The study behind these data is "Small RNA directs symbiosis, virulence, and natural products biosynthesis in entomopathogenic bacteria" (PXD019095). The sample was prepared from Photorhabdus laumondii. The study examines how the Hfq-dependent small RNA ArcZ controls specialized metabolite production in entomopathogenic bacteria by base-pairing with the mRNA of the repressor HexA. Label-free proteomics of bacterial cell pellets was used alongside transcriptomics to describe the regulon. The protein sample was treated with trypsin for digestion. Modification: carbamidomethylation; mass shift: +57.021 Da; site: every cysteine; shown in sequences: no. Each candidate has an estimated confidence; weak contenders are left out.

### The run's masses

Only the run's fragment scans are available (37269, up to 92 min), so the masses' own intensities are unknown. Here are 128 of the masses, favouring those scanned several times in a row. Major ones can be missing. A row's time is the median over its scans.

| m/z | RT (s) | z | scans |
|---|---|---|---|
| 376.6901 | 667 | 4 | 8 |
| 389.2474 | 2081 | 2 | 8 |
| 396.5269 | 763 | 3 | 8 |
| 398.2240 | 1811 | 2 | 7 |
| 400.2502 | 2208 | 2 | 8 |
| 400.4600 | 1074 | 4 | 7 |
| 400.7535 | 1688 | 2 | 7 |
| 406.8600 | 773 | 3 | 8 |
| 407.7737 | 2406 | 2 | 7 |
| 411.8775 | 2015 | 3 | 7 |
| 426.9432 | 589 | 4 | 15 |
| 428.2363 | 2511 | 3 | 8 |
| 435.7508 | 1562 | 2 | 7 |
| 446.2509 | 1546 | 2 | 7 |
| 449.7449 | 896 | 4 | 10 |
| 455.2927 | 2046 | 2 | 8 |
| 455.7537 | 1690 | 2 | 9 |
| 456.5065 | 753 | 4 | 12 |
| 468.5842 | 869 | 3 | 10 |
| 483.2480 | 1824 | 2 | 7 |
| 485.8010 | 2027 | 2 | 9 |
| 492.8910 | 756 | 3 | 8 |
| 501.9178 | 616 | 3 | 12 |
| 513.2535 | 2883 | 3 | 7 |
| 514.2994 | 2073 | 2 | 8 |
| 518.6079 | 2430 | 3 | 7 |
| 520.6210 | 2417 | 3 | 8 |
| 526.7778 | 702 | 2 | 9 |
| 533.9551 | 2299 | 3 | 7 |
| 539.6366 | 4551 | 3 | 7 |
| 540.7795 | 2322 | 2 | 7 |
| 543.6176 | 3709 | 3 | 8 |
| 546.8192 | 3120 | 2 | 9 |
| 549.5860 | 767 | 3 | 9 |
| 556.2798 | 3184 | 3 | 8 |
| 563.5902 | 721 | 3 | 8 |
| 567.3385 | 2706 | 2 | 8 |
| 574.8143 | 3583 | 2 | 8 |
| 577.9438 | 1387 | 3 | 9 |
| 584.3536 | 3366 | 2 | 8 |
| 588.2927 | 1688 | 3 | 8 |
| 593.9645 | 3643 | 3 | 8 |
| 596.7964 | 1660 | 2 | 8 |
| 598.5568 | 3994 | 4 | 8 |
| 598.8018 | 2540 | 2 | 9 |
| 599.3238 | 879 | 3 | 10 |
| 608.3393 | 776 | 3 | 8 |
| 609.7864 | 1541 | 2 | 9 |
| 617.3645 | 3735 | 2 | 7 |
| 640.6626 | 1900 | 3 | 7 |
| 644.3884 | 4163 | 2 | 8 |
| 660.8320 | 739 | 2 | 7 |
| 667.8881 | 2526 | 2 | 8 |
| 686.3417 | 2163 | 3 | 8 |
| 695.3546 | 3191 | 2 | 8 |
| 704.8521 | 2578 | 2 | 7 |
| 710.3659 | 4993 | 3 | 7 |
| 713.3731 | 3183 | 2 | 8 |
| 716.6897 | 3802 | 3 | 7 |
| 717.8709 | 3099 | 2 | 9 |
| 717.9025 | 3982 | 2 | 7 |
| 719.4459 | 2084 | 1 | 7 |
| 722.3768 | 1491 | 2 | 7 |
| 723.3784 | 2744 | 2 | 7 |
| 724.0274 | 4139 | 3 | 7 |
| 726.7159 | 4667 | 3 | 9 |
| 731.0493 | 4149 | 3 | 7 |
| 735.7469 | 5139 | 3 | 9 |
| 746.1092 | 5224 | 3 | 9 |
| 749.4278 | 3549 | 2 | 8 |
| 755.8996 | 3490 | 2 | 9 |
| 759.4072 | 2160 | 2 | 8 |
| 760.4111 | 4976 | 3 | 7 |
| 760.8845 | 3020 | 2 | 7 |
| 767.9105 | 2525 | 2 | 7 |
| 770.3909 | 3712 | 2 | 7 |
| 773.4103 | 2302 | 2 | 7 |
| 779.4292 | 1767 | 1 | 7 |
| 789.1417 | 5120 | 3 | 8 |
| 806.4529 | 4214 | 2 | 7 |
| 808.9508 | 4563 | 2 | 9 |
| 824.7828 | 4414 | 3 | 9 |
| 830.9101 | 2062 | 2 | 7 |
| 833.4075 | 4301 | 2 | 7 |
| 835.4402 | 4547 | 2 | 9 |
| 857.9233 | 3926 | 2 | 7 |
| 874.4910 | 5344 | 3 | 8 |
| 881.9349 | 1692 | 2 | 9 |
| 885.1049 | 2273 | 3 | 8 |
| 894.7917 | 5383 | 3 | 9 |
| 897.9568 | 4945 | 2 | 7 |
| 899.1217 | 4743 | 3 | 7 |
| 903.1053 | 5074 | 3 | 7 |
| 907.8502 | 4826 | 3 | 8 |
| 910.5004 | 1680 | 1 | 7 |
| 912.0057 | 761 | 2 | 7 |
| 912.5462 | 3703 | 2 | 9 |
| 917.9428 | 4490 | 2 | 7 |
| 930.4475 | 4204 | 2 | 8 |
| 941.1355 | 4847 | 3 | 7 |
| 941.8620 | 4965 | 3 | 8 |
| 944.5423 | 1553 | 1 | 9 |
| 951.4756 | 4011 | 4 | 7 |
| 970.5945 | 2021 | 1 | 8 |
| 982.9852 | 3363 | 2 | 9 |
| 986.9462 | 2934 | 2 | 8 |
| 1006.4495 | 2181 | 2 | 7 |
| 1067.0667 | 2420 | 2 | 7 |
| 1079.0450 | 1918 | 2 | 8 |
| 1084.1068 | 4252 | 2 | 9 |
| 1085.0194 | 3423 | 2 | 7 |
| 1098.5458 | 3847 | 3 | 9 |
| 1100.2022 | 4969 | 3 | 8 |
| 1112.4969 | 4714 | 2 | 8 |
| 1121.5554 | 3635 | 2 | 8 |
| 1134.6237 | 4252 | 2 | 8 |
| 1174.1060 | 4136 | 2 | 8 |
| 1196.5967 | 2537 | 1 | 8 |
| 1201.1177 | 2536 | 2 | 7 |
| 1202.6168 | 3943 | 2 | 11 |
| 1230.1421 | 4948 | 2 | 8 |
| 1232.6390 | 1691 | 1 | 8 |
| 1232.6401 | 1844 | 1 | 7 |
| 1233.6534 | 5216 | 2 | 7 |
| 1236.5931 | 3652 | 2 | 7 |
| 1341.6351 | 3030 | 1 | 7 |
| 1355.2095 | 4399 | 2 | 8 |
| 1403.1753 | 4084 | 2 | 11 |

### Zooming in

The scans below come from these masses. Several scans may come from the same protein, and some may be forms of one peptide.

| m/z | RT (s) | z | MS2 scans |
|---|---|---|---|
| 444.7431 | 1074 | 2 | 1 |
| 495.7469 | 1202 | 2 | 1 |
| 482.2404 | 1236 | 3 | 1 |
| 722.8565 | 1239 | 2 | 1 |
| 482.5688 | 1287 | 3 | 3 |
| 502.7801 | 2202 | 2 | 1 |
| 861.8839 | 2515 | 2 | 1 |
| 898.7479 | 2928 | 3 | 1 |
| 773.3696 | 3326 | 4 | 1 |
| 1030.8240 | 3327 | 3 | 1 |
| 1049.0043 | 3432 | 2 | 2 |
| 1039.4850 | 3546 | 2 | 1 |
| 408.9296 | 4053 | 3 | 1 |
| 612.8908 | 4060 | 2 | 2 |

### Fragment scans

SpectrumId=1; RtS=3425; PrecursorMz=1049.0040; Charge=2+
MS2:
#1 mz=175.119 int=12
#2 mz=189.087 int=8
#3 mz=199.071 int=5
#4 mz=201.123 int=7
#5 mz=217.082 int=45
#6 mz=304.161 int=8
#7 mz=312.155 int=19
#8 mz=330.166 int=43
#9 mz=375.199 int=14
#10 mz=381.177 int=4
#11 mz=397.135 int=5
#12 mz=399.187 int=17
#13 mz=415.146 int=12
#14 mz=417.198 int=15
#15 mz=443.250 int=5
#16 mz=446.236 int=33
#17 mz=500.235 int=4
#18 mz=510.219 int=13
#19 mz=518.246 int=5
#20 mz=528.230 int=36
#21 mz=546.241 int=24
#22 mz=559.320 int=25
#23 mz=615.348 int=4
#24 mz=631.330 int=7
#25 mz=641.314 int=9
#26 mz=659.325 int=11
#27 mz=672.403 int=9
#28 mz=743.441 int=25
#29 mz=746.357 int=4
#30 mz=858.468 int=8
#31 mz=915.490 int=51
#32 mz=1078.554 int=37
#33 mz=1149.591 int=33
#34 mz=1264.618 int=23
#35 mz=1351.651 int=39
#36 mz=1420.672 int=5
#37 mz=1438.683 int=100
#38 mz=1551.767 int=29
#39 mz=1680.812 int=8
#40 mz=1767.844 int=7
Fragment annotation:
y14: 1438.683
y9: 915.490
b2: 217.082
b3: 330.166
y13: 1351.651
y10: 1078.554
b5-H2O: 528.230
y4: 446.236
y11: 1149.591
y15: 1551.767
y5: 559.320
y7: 743.441
b5: 546.241
y12: 1264.618
b3-H2O: 312.155
b4-H2O: 399.187
b4: 417.198
y3: 375.199
y1: 175.119
b6: 659.325
b6-H2O: 641.314
y6: 672.403
y16: 1680.812
y8: 858.468
a2: 189.087
y2: 304.161
y17: 1767.844
internal LS: 201.123
a6: 631.330
internal LSEI: 443.250
b2-H2O: 199.071
y14-H2O: 1420.672
a5: 518.246
b7: 746.357
Suggested sequence: SELSEISSDAYGDAIIAAER (almost certain)
Source protein: DUF29 family protein (GPY51_22995, A0A6L9JV17)

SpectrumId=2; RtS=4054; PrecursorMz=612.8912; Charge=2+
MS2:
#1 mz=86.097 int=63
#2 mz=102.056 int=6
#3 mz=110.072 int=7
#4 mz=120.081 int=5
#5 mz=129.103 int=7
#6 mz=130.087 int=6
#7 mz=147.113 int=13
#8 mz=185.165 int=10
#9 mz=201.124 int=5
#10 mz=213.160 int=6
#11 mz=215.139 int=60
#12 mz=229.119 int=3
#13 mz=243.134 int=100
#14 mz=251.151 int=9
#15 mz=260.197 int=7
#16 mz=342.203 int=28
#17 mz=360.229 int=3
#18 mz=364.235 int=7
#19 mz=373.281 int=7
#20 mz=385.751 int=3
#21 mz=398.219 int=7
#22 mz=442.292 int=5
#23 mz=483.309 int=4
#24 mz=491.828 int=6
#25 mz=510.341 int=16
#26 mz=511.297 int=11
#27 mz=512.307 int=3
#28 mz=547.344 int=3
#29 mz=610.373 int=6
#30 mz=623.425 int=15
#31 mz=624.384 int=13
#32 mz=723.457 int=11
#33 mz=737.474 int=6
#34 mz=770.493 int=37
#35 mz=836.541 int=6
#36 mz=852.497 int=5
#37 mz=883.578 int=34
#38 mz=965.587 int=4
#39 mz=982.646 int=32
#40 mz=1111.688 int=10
Fragment annotation:
b2: 243.134
imm L/I: 86.097
a2: 215.139
y6: 770.493
y7: 883.578
y8: 982.646
b3: 342.203
y4: 510.341
y5: 623.425
y1: 147.113
internal LFLH: 511.297
internal VL-CO: 185.165
y9: 1111.688
internal LH: 251.151
imm H: 110.072
y2: 260.197
y3: 373.281
internal FLH: 398.219
internal LHL: 364.235
y1-H2O: 129.103
internal VL: 213.160
y1-NH3: 130.087
imm E: 102.056
y8(2+): 491.828
internal EV-CO: 201.124
y7(2+): 442.292
imm F: 120.081
b7: 852.497
b8: 965.587
y9-H2O(2+): 547.344
y6(2+): 385.751
internal LFLH iso1: 512.307
internal EV: 229.119
internal VLF: 360.229
Suggested sequence: LEVLFLHLLK (almost certain)
Source protein: DUF29 family protein (GPY51_22995, A0A6L9JV17)

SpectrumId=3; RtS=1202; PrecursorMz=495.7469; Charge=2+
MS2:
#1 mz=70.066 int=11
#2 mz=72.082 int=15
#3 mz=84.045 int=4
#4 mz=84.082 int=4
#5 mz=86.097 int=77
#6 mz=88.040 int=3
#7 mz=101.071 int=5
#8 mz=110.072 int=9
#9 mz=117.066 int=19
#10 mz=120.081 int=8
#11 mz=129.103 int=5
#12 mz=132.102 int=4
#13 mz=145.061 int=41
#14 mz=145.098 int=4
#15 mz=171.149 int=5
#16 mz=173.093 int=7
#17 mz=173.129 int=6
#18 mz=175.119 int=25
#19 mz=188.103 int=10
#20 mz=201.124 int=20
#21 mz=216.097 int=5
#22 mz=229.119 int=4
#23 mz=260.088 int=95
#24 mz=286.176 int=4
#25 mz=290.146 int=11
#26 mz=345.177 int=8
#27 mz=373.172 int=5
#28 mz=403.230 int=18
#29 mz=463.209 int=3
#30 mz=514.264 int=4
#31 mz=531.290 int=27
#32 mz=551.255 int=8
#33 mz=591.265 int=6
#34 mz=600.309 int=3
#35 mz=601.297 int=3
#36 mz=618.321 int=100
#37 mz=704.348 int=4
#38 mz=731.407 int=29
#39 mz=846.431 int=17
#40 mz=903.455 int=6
Fragment annotation:
y5: 618.321
b3: 260.088
imm L/I: 86.097
b2: 145.061
y6: 731.407
y4: 531.290
y1: 175.119
internal LS: 201.124
a2: 117.066
y3: 403.230
y7: 846.431
y2: 290.146
internal SQ-CO: 188.103
a4: 345.177
y8: 903.455
internal LS-CO: 173.129
b4: 373.172
internal SQ: 216.097
imm Q: 101.071
imm Q-NH3: 84.045
internal DL: 229.119
y4-NH3: 514.264
y5-NH3: 601.297
y5-H2O: 600.309
imm D: 88.040
Suggested sequence: SGDLSQLDR (almost certain)
Source protein: DUF29 family protein (GPY51_22995, A0A6L9JV17)

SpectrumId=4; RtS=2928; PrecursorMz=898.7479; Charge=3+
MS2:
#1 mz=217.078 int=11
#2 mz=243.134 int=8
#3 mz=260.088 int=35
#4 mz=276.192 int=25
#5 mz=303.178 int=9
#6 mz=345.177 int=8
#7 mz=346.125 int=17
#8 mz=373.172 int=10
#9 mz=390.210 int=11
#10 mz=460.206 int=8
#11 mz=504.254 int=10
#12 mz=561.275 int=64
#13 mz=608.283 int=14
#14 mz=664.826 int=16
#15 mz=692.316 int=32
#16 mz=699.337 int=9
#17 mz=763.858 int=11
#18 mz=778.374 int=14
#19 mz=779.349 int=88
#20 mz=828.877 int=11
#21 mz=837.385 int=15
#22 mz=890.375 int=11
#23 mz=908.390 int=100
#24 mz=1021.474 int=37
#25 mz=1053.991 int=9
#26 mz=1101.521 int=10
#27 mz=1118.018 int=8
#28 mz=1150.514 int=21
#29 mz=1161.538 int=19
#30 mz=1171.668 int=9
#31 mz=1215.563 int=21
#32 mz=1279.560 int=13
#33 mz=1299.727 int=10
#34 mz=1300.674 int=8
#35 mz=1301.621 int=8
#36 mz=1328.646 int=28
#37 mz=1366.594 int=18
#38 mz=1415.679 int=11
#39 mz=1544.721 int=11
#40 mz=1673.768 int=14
Fragment annotation:
y8: 908.390
y7: 779.349
y5: 561.275
y9: 1021.474
b3: 260.088
y6: 692.316
b12: 1328.646
b11: 1215.563
y10: 1150.514
y20(2+): 1161.538
y12: 1366.594
internal SEE: 346.125
b12(2+): 664.826
b15(2+): 837.385
b11(2+): 608.283
b15: 1673.768
y11: 1279.560
b13: 1415.679
b15-NH3(2+): 828.877
b14-H2O(2+): 763.858
y8-H2O: 890.375
internal SE: 217.078
b14: 1544.721
y3: 390.210
y4: 504.254
b4: 373.172
b10: 1101.521
b13-H2O(2+): 699.337
y18(2+): 1053.991
y2: 303.178
b5: 460.206
a4: 345.177
y19(2+): 1118.018
internal EI: 243.134
Suggested sequence: SGDLSQLDRENLSEEIESMGNSQR (almost certain)
Source protein: DUF29 family protein (GPY51_22995, A0A6L9JV17)

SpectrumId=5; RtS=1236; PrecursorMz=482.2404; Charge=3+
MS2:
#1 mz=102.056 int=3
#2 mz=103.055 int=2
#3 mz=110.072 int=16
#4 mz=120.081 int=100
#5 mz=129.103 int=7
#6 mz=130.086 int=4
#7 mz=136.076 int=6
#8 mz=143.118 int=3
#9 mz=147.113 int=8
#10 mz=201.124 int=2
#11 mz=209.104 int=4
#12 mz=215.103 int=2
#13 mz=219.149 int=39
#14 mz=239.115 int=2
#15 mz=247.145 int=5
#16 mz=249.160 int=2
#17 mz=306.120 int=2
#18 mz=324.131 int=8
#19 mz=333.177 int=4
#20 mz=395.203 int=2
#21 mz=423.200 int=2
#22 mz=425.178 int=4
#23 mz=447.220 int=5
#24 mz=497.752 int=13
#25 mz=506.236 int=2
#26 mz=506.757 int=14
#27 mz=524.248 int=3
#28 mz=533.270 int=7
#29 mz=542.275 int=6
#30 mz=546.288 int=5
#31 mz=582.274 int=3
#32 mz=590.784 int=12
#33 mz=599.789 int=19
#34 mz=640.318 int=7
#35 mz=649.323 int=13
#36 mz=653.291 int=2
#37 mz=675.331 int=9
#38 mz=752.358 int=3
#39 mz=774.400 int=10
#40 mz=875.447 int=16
Fragment annotation:
imm F: 120.081
a2: 219.149
y11(2+): 599.789
y8: 875.447
imm H: 110.072
y9(2+): 506.757
y12(2+): 649.323
y9-H2O(2+): 497.752
y11-H2O(2+): 590.784
y7: 774.400
y6: 675.331
internal DAH: 324.131
y1: 147.113
y10-H2O(2+): 533.270
y1-H2O: 129.103
y12-H2O(2+): 640.318
y10(2+): 542.275
y4: 447.220
b2: 247.145
y5: 546.288
y1-NH3: 130.086
internal AH: 209.104
internal DAHT: 425.178
y3: 333.177
imm E: 102.056
internal HT: 239.115
internal VDAH: 423.200
internal TV: 201.124
internal VD: 215.103
Suggested sequence: FVDAHTVEVNGEK (almost certain)
Source protein: Glutathione reductase (gorA, A0A6L9JL96)

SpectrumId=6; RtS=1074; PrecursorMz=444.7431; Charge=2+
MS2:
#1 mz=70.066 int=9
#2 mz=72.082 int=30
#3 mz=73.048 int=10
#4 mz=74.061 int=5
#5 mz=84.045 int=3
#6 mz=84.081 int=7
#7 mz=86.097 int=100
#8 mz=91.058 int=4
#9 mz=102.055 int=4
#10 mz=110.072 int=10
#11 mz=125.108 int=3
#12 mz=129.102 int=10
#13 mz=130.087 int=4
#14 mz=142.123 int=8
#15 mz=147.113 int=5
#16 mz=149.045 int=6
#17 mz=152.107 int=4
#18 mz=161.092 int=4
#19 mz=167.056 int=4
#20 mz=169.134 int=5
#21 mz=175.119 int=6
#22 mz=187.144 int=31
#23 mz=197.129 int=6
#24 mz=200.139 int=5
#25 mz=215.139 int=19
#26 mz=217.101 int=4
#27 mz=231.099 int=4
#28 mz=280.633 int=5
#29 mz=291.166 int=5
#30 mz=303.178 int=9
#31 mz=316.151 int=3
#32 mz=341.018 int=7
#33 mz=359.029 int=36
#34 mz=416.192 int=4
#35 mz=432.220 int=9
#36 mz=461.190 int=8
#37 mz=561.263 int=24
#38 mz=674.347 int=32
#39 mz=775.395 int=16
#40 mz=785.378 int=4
Fragment annotation:
imm L/I: 86.097
y5: 674.347
a2: 187.144
y4: 561.263
b2: 215.139
y6: 775.395
y3: 432.220
y2: 303.178
b2-H2O: 197.129
y1: 175.119
imm T: 74.061
imm E: 102.055
imm E-H2O: 84.045
Suggested sequence: LTIEEQR (almost certain)
Source protein: DUF29 family protein (GPY51_22995, A0A6L9JV17)

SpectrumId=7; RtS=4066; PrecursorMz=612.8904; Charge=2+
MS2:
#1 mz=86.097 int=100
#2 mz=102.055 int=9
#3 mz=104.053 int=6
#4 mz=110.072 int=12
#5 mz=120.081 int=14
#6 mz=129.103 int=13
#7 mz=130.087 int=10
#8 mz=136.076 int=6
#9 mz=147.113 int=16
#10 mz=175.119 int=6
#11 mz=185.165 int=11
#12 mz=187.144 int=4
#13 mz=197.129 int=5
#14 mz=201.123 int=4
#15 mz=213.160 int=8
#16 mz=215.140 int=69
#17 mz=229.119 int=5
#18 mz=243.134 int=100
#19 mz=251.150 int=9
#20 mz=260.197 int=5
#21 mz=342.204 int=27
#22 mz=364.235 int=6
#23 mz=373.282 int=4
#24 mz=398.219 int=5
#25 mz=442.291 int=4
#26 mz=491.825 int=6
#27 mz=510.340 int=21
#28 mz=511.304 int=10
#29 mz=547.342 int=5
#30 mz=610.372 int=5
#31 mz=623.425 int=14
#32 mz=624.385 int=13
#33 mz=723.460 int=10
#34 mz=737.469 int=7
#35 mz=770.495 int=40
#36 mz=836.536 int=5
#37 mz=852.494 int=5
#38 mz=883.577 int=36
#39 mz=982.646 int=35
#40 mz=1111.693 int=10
Same precursor as scan 2 and at about the same time. Recurring here: scan 2's y4, y5, y6, y7, y7(2+), y8, y8(2+) and y9.
Fragment annotation:
imm L/I: 86.097
b2: 243.134
a2: 215.140
y6: 770.495
y7: 883.577
y8: 982.646
b3: 342.204
y4: 510.340
y1: 147.113
imm F: 120.081
y5: 623.425
y1-H2O: 129.103
imm H: 110.072
internal VL-CO: 185.165
internal LFLH: 511.304
y1-NH3: 130.087
y9: 1111.693
imm E: 102.055
internal LH: 251.150
internal VL: 213.160
y8(2+): 491.825
internal LHL: 364.235
b7: 852.494
internal FLH: 398.219
y2: 260.197
internal EV: 229.119
y9-H2O(2+): 547.342
y3: 373.282
internal EV-CO: 201.123
y7(2+): 442.291
Suggested sequence: LEVLFLHLLK (almost certain)
Source protein: DUF29 family protein (GPY51_22995, A0A6L9JV17)

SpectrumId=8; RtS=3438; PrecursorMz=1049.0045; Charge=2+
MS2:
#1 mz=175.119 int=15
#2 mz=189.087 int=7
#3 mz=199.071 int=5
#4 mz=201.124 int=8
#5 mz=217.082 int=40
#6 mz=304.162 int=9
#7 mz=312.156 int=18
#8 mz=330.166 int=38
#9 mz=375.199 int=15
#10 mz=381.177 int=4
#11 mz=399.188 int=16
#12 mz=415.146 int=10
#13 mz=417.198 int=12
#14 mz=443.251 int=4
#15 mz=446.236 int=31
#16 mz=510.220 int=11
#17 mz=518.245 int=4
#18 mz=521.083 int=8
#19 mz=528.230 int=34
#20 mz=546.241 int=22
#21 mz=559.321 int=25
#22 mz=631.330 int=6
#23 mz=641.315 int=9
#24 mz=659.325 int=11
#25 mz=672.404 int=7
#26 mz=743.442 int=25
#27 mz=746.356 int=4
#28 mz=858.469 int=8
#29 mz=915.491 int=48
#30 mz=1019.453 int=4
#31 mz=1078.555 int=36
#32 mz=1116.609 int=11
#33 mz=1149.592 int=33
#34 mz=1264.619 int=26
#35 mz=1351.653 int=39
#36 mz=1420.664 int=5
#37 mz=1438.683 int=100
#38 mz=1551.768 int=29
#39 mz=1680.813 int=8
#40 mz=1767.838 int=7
The same precursor as scan 1 and at about the same time. Recurring here: that scan's y10, y11, y12, y13, y14, y15, y16 and y17.
Fragment annotation:
y14: 1438.683
y9: 915.491
b2: 217.082
y13: 1351.653
b3: 330.166
y10: 1078.555
b5-H2O: 528.230
y11: 1149.592
y4: 446.236
y15: 1551.768
y12: 1264.619
y5: 559.321
y7: 743.442
b5: 546.241
b3-H2O: 312.156
b4-H2O: 399.188
y1: 175.119
y3: 375.199
b4: 417.198
b6: 659.325
b6-H2O: 641.315
y2: 304.162
y8: 858.469
y16: 1680.813
internal LS: 201.124
a2: 189.087
y6: 672.404
y17: 1767.838
a6: 631.330
y14-H2O: 1420.664
b2-H2O: 199.071
b10: 1019.453
a5: 518.245
internal LSEI: 443.251
b7: 746.356
Suggested sequence: SELSEISSDAYGDAIIAAER (almost certain)
Source protein: DUF29 family protein (GPY51_22995, A0A6L9JV17)

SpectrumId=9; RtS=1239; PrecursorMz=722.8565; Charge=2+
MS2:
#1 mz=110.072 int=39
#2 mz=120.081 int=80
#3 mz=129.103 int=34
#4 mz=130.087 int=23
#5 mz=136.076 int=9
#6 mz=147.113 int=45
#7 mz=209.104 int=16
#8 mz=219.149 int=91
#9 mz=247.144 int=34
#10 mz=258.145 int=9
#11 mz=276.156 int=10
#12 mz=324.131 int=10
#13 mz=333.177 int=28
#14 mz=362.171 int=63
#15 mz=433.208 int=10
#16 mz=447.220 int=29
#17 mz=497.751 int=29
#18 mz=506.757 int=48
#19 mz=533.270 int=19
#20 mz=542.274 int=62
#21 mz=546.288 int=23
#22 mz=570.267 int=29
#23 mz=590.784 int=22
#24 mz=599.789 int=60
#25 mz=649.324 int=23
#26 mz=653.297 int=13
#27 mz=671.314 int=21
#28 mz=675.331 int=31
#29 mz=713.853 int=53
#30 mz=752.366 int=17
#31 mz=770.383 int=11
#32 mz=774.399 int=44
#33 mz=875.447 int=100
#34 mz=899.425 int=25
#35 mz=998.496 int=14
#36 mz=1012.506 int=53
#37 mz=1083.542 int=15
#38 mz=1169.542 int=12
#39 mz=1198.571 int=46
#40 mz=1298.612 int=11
The same neutral mass as scan 5, at another charge and at about the same time. Recurring here: scan 5's y5, y6, y7, y8, y9(2+), y10(2+), y11(2+) and y12(2+).
Fragment annotation:
y8: 875.447
a2: 219.149
imm F: 120.081
b3: 362.171
y10(2+): 542.274
y11(2+): 599.789
p-H2O(2+): 713.853
y9: 1012.506
y9(2+): 506.757
y11: 1198.571
y1: 147.113
y7: 774.399
imm H: 110.072
y1-H2O: 129.103
b2: 247.144
y6: 675.331
y9-H2O(2+): 497.751
b5: 570.267
y4: 447.220
y3: 333.177
b8: 899.425
y5: 546.288
y12(2+): 649.324
y1-NH3: 130.087
y11-H2O(2+): 590.784
b6: 671.314
y10-H2O(2+): 533.270
b7-H2O: 752.366
internal AH: 209.104
y10: 1083.542
b9: 998.496
b12: 1298.612
b7: 770.383
internal DAH: 324.131
b4: 433.208
y2: 276.156
y2-H2O: 258.145
Suggested sequence: FVDAHTVEVNGEK (almost certain)
Source protein: Glutathione reductase (gorA, A0A6L9JL96)

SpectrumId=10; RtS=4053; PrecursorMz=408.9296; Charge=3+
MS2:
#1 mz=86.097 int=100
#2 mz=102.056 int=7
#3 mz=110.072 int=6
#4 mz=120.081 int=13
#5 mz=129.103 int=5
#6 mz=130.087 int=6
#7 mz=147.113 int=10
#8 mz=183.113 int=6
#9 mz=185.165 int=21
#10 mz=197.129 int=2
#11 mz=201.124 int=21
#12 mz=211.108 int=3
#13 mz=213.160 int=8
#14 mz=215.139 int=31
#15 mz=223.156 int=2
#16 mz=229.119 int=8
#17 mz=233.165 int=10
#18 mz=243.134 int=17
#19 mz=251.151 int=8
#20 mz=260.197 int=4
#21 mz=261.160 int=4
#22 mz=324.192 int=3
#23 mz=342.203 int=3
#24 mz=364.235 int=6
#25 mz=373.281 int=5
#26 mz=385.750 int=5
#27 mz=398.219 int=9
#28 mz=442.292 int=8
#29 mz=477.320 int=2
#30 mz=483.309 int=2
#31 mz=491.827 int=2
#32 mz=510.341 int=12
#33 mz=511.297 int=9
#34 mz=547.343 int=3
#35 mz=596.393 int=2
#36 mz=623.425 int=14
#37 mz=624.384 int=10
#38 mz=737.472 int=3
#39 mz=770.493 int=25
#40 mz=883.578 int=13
Same neutral mass as scan 7, at another charge and at about the same time. Recurring here: scan 7's y2, y3, y4, y5, y6, y7, y7(2+) and y8(2+).
Fragment annotation:
imm L/I: 86.097
a2: 215.139
y6: 770.493
internal EV-CO: 201.124
internal VL-CO: 185.165
b2: 243.134
y5: 623.425
y7: 883.578
imm F: 120.081
y4: 510.341
y1: 147.113
internal LF-CO: 233.165
internal FLH: 398.219
internal LFLH: 511.297
internal EV: 229.119
internal VL: 213.160
internal LH: 251.151
y7(2+): 442.292
imm E: 102.056
y1-NH3: 130.087
imm H: 110.072
internal LHL: 364.235
y6(2+): 385.750
y1-H2O: 129.103
y3: 373.281
internal LF: 261.160
y2: 260.197
y9-H2O(2+): 547.343
internal EV-H2O: 211.108
b3: 342.203
b3-H2O: 324.192
internal LH-CO: 223.156
internal LHLL: 477.320
y8(2+): 491.827
Suggested sequence: LEVLFLHLLK (almost certain)
Source protein: DUF29 family protein (GPY51_22995, A0A6L9JV17)

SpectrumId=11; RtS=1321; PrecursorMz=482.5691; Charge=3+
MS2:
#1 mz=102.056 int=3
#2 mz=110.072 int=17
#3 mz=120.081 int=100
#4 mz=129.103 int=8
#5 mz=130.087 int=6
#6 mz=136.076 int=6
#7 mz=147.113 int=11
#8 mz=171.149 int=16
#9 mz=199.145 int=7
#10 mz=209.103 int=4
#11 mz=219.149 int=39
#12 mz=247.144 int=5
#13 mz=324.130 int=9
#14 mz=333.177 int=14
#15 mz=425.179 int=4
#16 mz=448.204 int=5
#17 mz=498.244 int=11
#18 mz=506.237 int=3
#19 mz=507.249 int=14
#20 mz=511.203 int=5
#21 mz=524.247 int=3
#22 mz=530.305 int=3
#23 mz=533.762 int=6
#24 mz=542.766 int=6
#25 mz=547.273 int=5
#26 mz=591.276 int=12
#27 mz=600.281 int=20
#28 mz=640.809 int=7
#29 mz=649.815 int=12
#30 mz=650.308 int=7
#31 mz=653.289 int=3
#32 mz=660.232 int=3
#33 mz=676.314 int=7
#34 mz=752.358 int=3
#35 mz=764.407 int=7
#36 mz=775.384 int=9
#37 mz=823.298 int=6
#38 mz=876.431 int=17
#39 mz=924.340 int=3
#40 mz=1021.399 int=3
Compared with scan 5, the neutral mass is about 0.99 Da heavier. Recurring here: that scan's b2, y1 and y3. Moved by the same mass: that scan's y4 to 448.204, y5 to 547.273, y6 to 676.314, y7 to 775.384, y8 to 876.431.
Fragment annotation:
imm F: 120.081
a2: 219.149
y11(2+): 600.281
imm H: 110.072
y8: 876.431
y3: 333.177
y9(2+): 507.249
y12(2+): 649.815
y11-H2O(2+): 591.276
y9-H2O(2+): 498.244
y1: 147.113
y7: 775.384
internal DAH: 324.130
y1-H2O: 129.103
y6: 676.314
y12(2+) iso1: 650.308
y12-H2O(2+): 640.809
y10-H2O(2+): 533.762
y10(2+): 542.766
y1-NH3: 130.087
b2: 247.144
y4: 448.204
y5: 547.273
internal AH: 209.103
internal DAHT: 425.179
imm E: 102.056
Suggested sequence: FVDAHTVEVN(deam)GEK (almost certain)
Source protein: Glutathione reductase (gorA, A0A6L9JL96)

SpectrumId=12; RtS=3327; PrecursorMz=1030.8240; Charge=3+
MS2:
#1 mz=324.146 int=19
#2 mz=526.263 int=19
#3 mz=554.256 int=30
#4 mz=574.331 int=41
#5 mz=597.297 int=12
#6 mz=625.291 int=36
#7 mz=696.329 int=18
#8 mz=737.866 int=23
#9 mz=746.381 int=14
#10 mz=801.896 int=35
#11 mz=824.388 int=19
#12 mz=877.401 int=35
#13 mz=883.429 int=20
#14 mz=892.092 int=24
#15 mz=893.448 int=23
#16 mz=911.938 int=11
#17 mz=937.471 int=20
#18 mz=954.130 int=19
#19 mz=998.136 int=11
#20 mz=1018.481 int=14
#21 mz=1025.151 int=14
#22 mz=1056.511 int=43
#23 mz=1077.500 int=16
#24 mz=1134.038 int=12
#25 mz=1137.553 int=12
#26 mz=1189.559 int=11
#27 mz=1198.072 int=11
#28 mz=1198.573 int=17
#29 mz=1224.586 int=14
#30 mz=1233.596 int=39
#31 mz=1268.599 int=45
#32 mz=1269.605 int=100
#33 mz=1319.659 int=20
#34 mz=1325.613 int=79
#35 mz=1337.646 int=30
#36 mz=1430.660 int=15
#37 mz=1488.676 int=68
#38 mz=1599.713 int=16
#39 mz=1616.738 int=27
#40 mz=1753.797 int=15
Fragment annotation:
y12: 1325.613
y13: 1488.676
y11: 1268.599
y9: 1056.511
y5: 574.331
y22(2+): 1233.596
b5: 625.291
y15(2+): 877.401
b14(2+): 801.896
b4: 554.256
y14: 1616.738
y24(3+): 892.092
b13(2+): 737.866
y8: 893.448
b15(2+): 883.429
b12-H2O: 1319.659
b8: 937.471
a4: 526.263
y25(3+): 954.130
internal WH: 324.146
b7: 824.388
b6: 696.329
y21(2+) iso1: 1198.573
y19(2+): 1077.500
y14-NH3: 1599.713
y15: 1753.797
b11: 1224.586
p-NH3(3+): 1025.151
a5: 597.297
y20(2+): 1134.038
b10: 1137.553
b16(2+): 911.938
y21-NH3(2+): 1189.559
y21(2+): 1198.072
Suggested sequence: VMWHAAQIAESIHQYGPDYGFDATINR (almost certain)
Source protein: Glutathione reductase (gorA, A0A6L9JL96)

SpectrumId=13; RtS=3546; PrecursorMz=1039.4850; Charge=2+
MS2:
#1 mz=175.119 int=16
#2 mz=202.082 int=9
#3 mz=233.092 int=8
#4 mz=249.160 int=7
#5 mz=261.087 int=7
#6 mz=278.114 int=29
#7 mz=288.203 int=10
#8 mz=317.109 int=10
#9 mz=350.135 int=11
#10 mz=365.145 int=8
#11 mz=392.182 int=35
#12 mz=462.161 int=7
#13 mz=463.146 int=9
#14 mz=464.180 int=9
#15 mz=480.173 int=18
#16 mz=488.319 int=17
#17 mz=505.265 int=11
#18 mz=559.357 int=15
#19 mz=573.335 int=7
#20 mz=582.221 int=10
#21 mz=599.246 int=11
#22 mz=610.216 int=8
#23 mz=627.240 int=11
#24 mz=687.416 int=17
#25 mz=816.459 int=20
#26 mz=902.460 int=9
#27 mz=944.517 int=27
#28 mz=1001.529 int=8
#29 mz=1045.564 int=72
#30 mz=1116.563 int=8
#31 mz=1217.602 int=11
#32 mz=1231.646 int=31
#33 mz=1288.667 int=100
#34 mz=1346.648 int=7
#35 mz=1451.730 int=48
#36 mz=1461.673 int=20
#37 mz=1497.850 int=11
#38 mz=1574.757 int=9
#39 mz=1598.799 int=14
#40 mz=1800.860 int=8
Fragment annotation:
y11: 1288.667
y9: 1045.564
y12: 1451.730
y10: 1231.646
b2: 278.114
y8: 944.517
y7: 816.459
b4: 480.173
y6: 687.416
y4: 488.319
y1: 175.119
y5: 559.357
y13: 1598.799
internal SDF: 350.135
a5: 599.246
b5: 627.240
y2: 288.203
internal NSD: 317.109
b4-NH3: 463.146
internal NS: 202.082
internal NSDF: 464.180
y15: 1800.860
b5-NH3: 610.216
b3: 365.145
b2-NH3: 261.087
b4-H2O: 462.161
Suggested sequence: YNSDFYGWTQEQASLLR (almost certain)
Source protein: DUF29 family protein (GPY51_22995, A0A6L9JV17)
Probable co-eluting peptide: IYDLLDETDVDDVNQLAK [z=2] - b3 392.182, b4 505.265, y5 573.335, y8 902.460, y9 1001.529, y10 1116.563, y11 1217.602, y12 1346.648, y13 1461.673, y14 1574.757

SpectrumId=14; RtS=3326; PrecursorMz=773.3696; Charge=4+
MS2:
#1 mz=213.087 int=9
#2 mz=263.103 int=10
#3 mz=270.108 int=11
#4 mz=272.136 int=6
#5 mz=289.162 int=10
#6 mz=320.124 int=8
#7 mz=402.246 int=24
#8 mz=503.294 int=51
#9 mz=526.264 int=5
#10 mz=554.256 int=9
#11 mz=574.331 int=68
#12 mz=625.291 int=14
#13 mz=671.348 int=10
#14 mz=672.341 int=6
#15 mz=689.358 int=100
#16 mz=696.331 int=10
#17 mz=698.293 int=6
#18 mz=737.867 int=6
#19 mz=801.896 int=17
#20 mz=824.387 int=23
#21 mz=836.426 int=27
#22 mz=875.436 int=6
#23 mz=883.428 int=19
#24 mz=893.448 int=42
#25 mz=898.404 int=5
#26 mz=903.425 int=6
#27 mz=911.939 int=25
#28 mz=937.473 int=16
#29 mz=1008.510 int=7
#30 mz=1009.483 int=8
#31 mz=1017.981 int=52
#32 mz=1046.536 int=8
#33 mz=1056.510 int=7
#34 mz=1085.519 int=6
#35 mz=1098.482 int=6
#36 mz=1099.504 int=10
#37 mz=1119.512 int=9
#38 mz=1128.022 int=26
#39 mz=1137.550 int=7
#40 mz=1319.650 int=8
Same neutral mass as scan 12, in a different charge state and at about the same time. The peaks in common include scan 12's b10, b13(2+), b14(2+), b15(2+), b16(2+), y5, y8 and y9.
Fragment annotation:
y6: 689.358
y5: 574.331
b18(2+): 1017.981
y4: 503.294
y8: 893.448
y7: 836.426
b20(2+): 1128.022
b16(2+): 911.939
y3: 402.246
b7: 824.387
b15(2+): 883.428
b14(2+): 801.896
b8: 937.473
b5: 625.291
internal GPD: 270.108
y6-H2O: 671.348
y2: 289.162
b6: 696.331
internal FD: 263.103
b19(2+): 1099.504
b4: 554.256
internal PD: 213.087
internal GFD: 320.124
b12-H2O: 1319.650
b10: 1137.550
b9: 1008.510
y9: 1056.510
y8-H2O: 875.436
b13(2+): 737.867
b16-NH3(2+): 903.425
y2-NH3: 272.136
y6-H2O iso1: 672.341
a4: 526.264
Suggested sequence: VMWHAAQIAESIHQYGPDYGFDATINR (almost certain)
Source protein: Glutathione reductase (gorA, A0A6L9JL96)

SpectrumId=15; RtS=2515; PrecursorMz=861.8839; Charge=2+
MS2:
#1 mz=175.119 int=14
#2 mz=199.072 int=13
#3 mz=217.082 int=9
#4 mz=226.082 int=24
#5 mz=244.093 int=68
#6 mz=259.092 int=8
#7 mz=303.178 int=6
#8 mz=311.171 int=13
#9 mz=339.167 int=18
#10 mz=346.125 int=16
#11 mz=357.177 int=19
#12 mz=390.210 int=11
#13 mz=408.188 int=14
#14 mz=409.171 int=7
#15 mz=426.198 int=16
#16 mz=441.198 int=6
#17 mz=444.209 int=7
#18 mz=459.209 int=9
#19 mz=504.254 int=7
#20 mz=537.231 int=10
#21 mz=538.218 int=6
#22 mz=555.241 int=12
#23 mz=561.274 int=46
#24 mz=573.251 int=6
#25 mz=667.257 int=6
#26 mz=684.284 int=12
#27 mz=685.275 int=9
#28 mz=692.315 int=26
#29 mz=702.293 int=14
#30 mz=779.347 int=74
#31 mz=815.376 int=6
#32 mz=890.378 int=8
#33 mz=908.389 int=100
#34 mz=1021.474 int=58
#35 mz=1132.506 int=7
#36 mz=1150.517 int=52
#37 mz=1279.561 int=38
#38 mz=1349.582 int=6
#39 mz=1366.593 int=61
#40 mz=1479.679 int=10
Against scan 4, this peptide measures about 971.47 Da lighter. Shared peaks include scan 4's y5, y6, y7, y8, y9, y10, y11 and y12. Shifted by that mass: that scan's b11 to 244.093 (b2 here), b12 to 357.177 (b3 here), b13 to 444.209 (b4 here), b14 to 573.251 (b5 here), b15 to 702.293 (b6 here).
Fragment annotation:
y8: 908.389
y7: 779.347
b2: 244.093
y12: 1366.593
y9: 1021.474
y10: 1150.517
y5: 561.274
y11: 1279.561
y6: 692.315
b2-H2O: 226.082
b3: 357.177
b3-H2O: 339.167
internal SEE: 346.125
b4-H2O: 426.198
b6: 702.293
y1: 175.119
internal SE-H2O: 199.072
b6-H2O: 684.284
b5-H2O: 555.241
y3: 390.210
y13: 1479.679
internal LSEE: 459.209
b6-NH3: 685.275
internal SE: 217.082
internal EE: 259.092
y8-H2O: 890.378
y4: 504.254
b4: 444.209
y10-H2O: 1132.506
b7: 815.376
b5: 573.251
y2: 303.178
Suggested sequence: ENLSEEIESMGNSQR (almost certain)
Source protein: DUF29 family protein (GPY51_22995, A0A6L9JV17)

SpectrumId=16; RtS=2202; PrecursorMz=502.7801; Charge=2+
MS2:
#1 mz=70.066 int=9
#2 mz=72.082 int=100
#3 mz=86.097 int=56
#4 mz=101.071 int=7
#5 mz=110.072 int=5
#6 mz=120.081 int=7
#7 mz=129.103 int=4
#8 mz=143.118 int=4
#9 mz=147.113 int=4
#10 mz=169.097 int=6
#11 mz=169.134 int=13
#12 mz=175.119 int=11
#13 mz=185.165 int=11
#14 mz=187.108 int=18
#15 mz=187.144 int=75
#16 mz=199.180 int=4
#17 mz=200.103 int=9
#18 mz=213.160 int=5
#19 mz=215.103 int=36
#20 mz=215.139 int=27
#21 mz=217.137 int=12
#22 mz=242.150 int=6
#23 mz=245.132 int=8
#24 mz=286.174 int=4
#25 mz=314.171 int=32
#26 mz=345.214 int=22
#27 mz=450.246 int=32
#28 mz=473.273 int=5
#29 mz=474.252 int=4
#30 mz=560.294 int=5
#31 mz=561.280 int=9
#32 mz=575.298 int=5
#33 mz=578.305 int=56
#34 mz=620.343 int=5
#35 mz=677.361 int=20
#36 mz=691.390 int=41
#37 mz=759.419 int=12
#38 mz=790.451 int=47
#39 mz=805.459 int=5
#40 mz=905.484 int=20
Fragment annotation:
imm V: 72.082
y5: 578.305
imm L/I: 86.097
y7: 790.451
y6: 691.390
b2: 215.103
y4: 450.246
b3: 314.171
y8: 905.484
a2: 187.108
internal VI-CO: 185.165
y1: 175.119
y5-NH3: 561.280
imm Q: 101.071
imm F: 120.081
internal IQ: 242.150
internal VI: 213.160
a3: 286.174
Suggested sequence: VDVIQGFAR (almost certain)
Source protein: Glutathione reductase (gorA, A0A6L9JL96)
Probable co-eluting peptide: TIIGFGAPTK [z=2] - y1 147.113, b2 215.139, y3 345.214, y5 473.273, y6 620.343, y7 677.361

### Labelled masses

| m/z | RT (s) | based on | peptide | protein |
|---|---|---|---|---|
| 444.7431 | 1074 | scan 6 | LTIEEQR | DUF29 family protein (A0A6L9JV17) |
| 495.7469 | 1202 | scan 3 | SGDLSQLDR | DUF29 family protein (A0A6L9JV17) |
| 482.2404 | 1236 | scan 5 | FVDAHTVEVNGEK | gorA |
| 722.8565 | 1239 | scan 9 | FVDAHTVEVNGEK | gorA |
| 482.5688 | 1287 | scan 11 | FVDAHTVEVN(deam)GEK | gorA |
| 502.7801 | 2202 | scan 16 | VDVIQGFAR | gorA |
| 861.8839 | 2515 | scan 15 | ENLSEEIESMGNSQR | DUF29 family protein (A0A6L9JV17) |
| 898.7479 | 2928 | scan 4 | SGDLSQLDRENLSEEIESMGNSQR | DUF29 family protein (A0A6L9JV17) |
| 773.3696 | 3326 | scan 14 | VMWHAAQIAESIHQYGPDYGFDATINR | gorA |
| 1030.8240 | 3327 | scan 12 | VMWHAAQIAESIHQYGPDYGFDATINR | gorA |
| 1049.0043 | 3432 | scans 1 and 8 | SELSEISSDAYGDAIIAAER | DUF29 family protein (A0A6L9JV17) |
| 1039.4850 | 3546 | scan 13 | YNSDFYGWTQEQASLLR | DUF29 family protein (A0A6L9JV17) |
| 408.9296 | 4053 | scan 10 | LEVLFLHLLK | DUF29 family protein (A0A6L9JV17) |
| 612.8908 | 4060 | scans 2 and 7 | LEVLFLHLLK | DUF29 family protein (A0A6L9JV17) |

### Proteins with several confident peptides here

- Scans 1, 2, 3, 4, 6, 7, 8, 10, 13 and 15: 7 peptides of DUF29 family protein (GPY51_22995, A0A6L9JV17). These scans cover residues 5-45, 52-61, 75-81 and 96-115 of its 143 residues.
- Scans 5, 9, 11, 12, 14 and 16: 3 peptides of Glutathione reductase (gorA, A0A6L9JL96). These scans cover residues 52-78 and 108-129 of its 451 residues.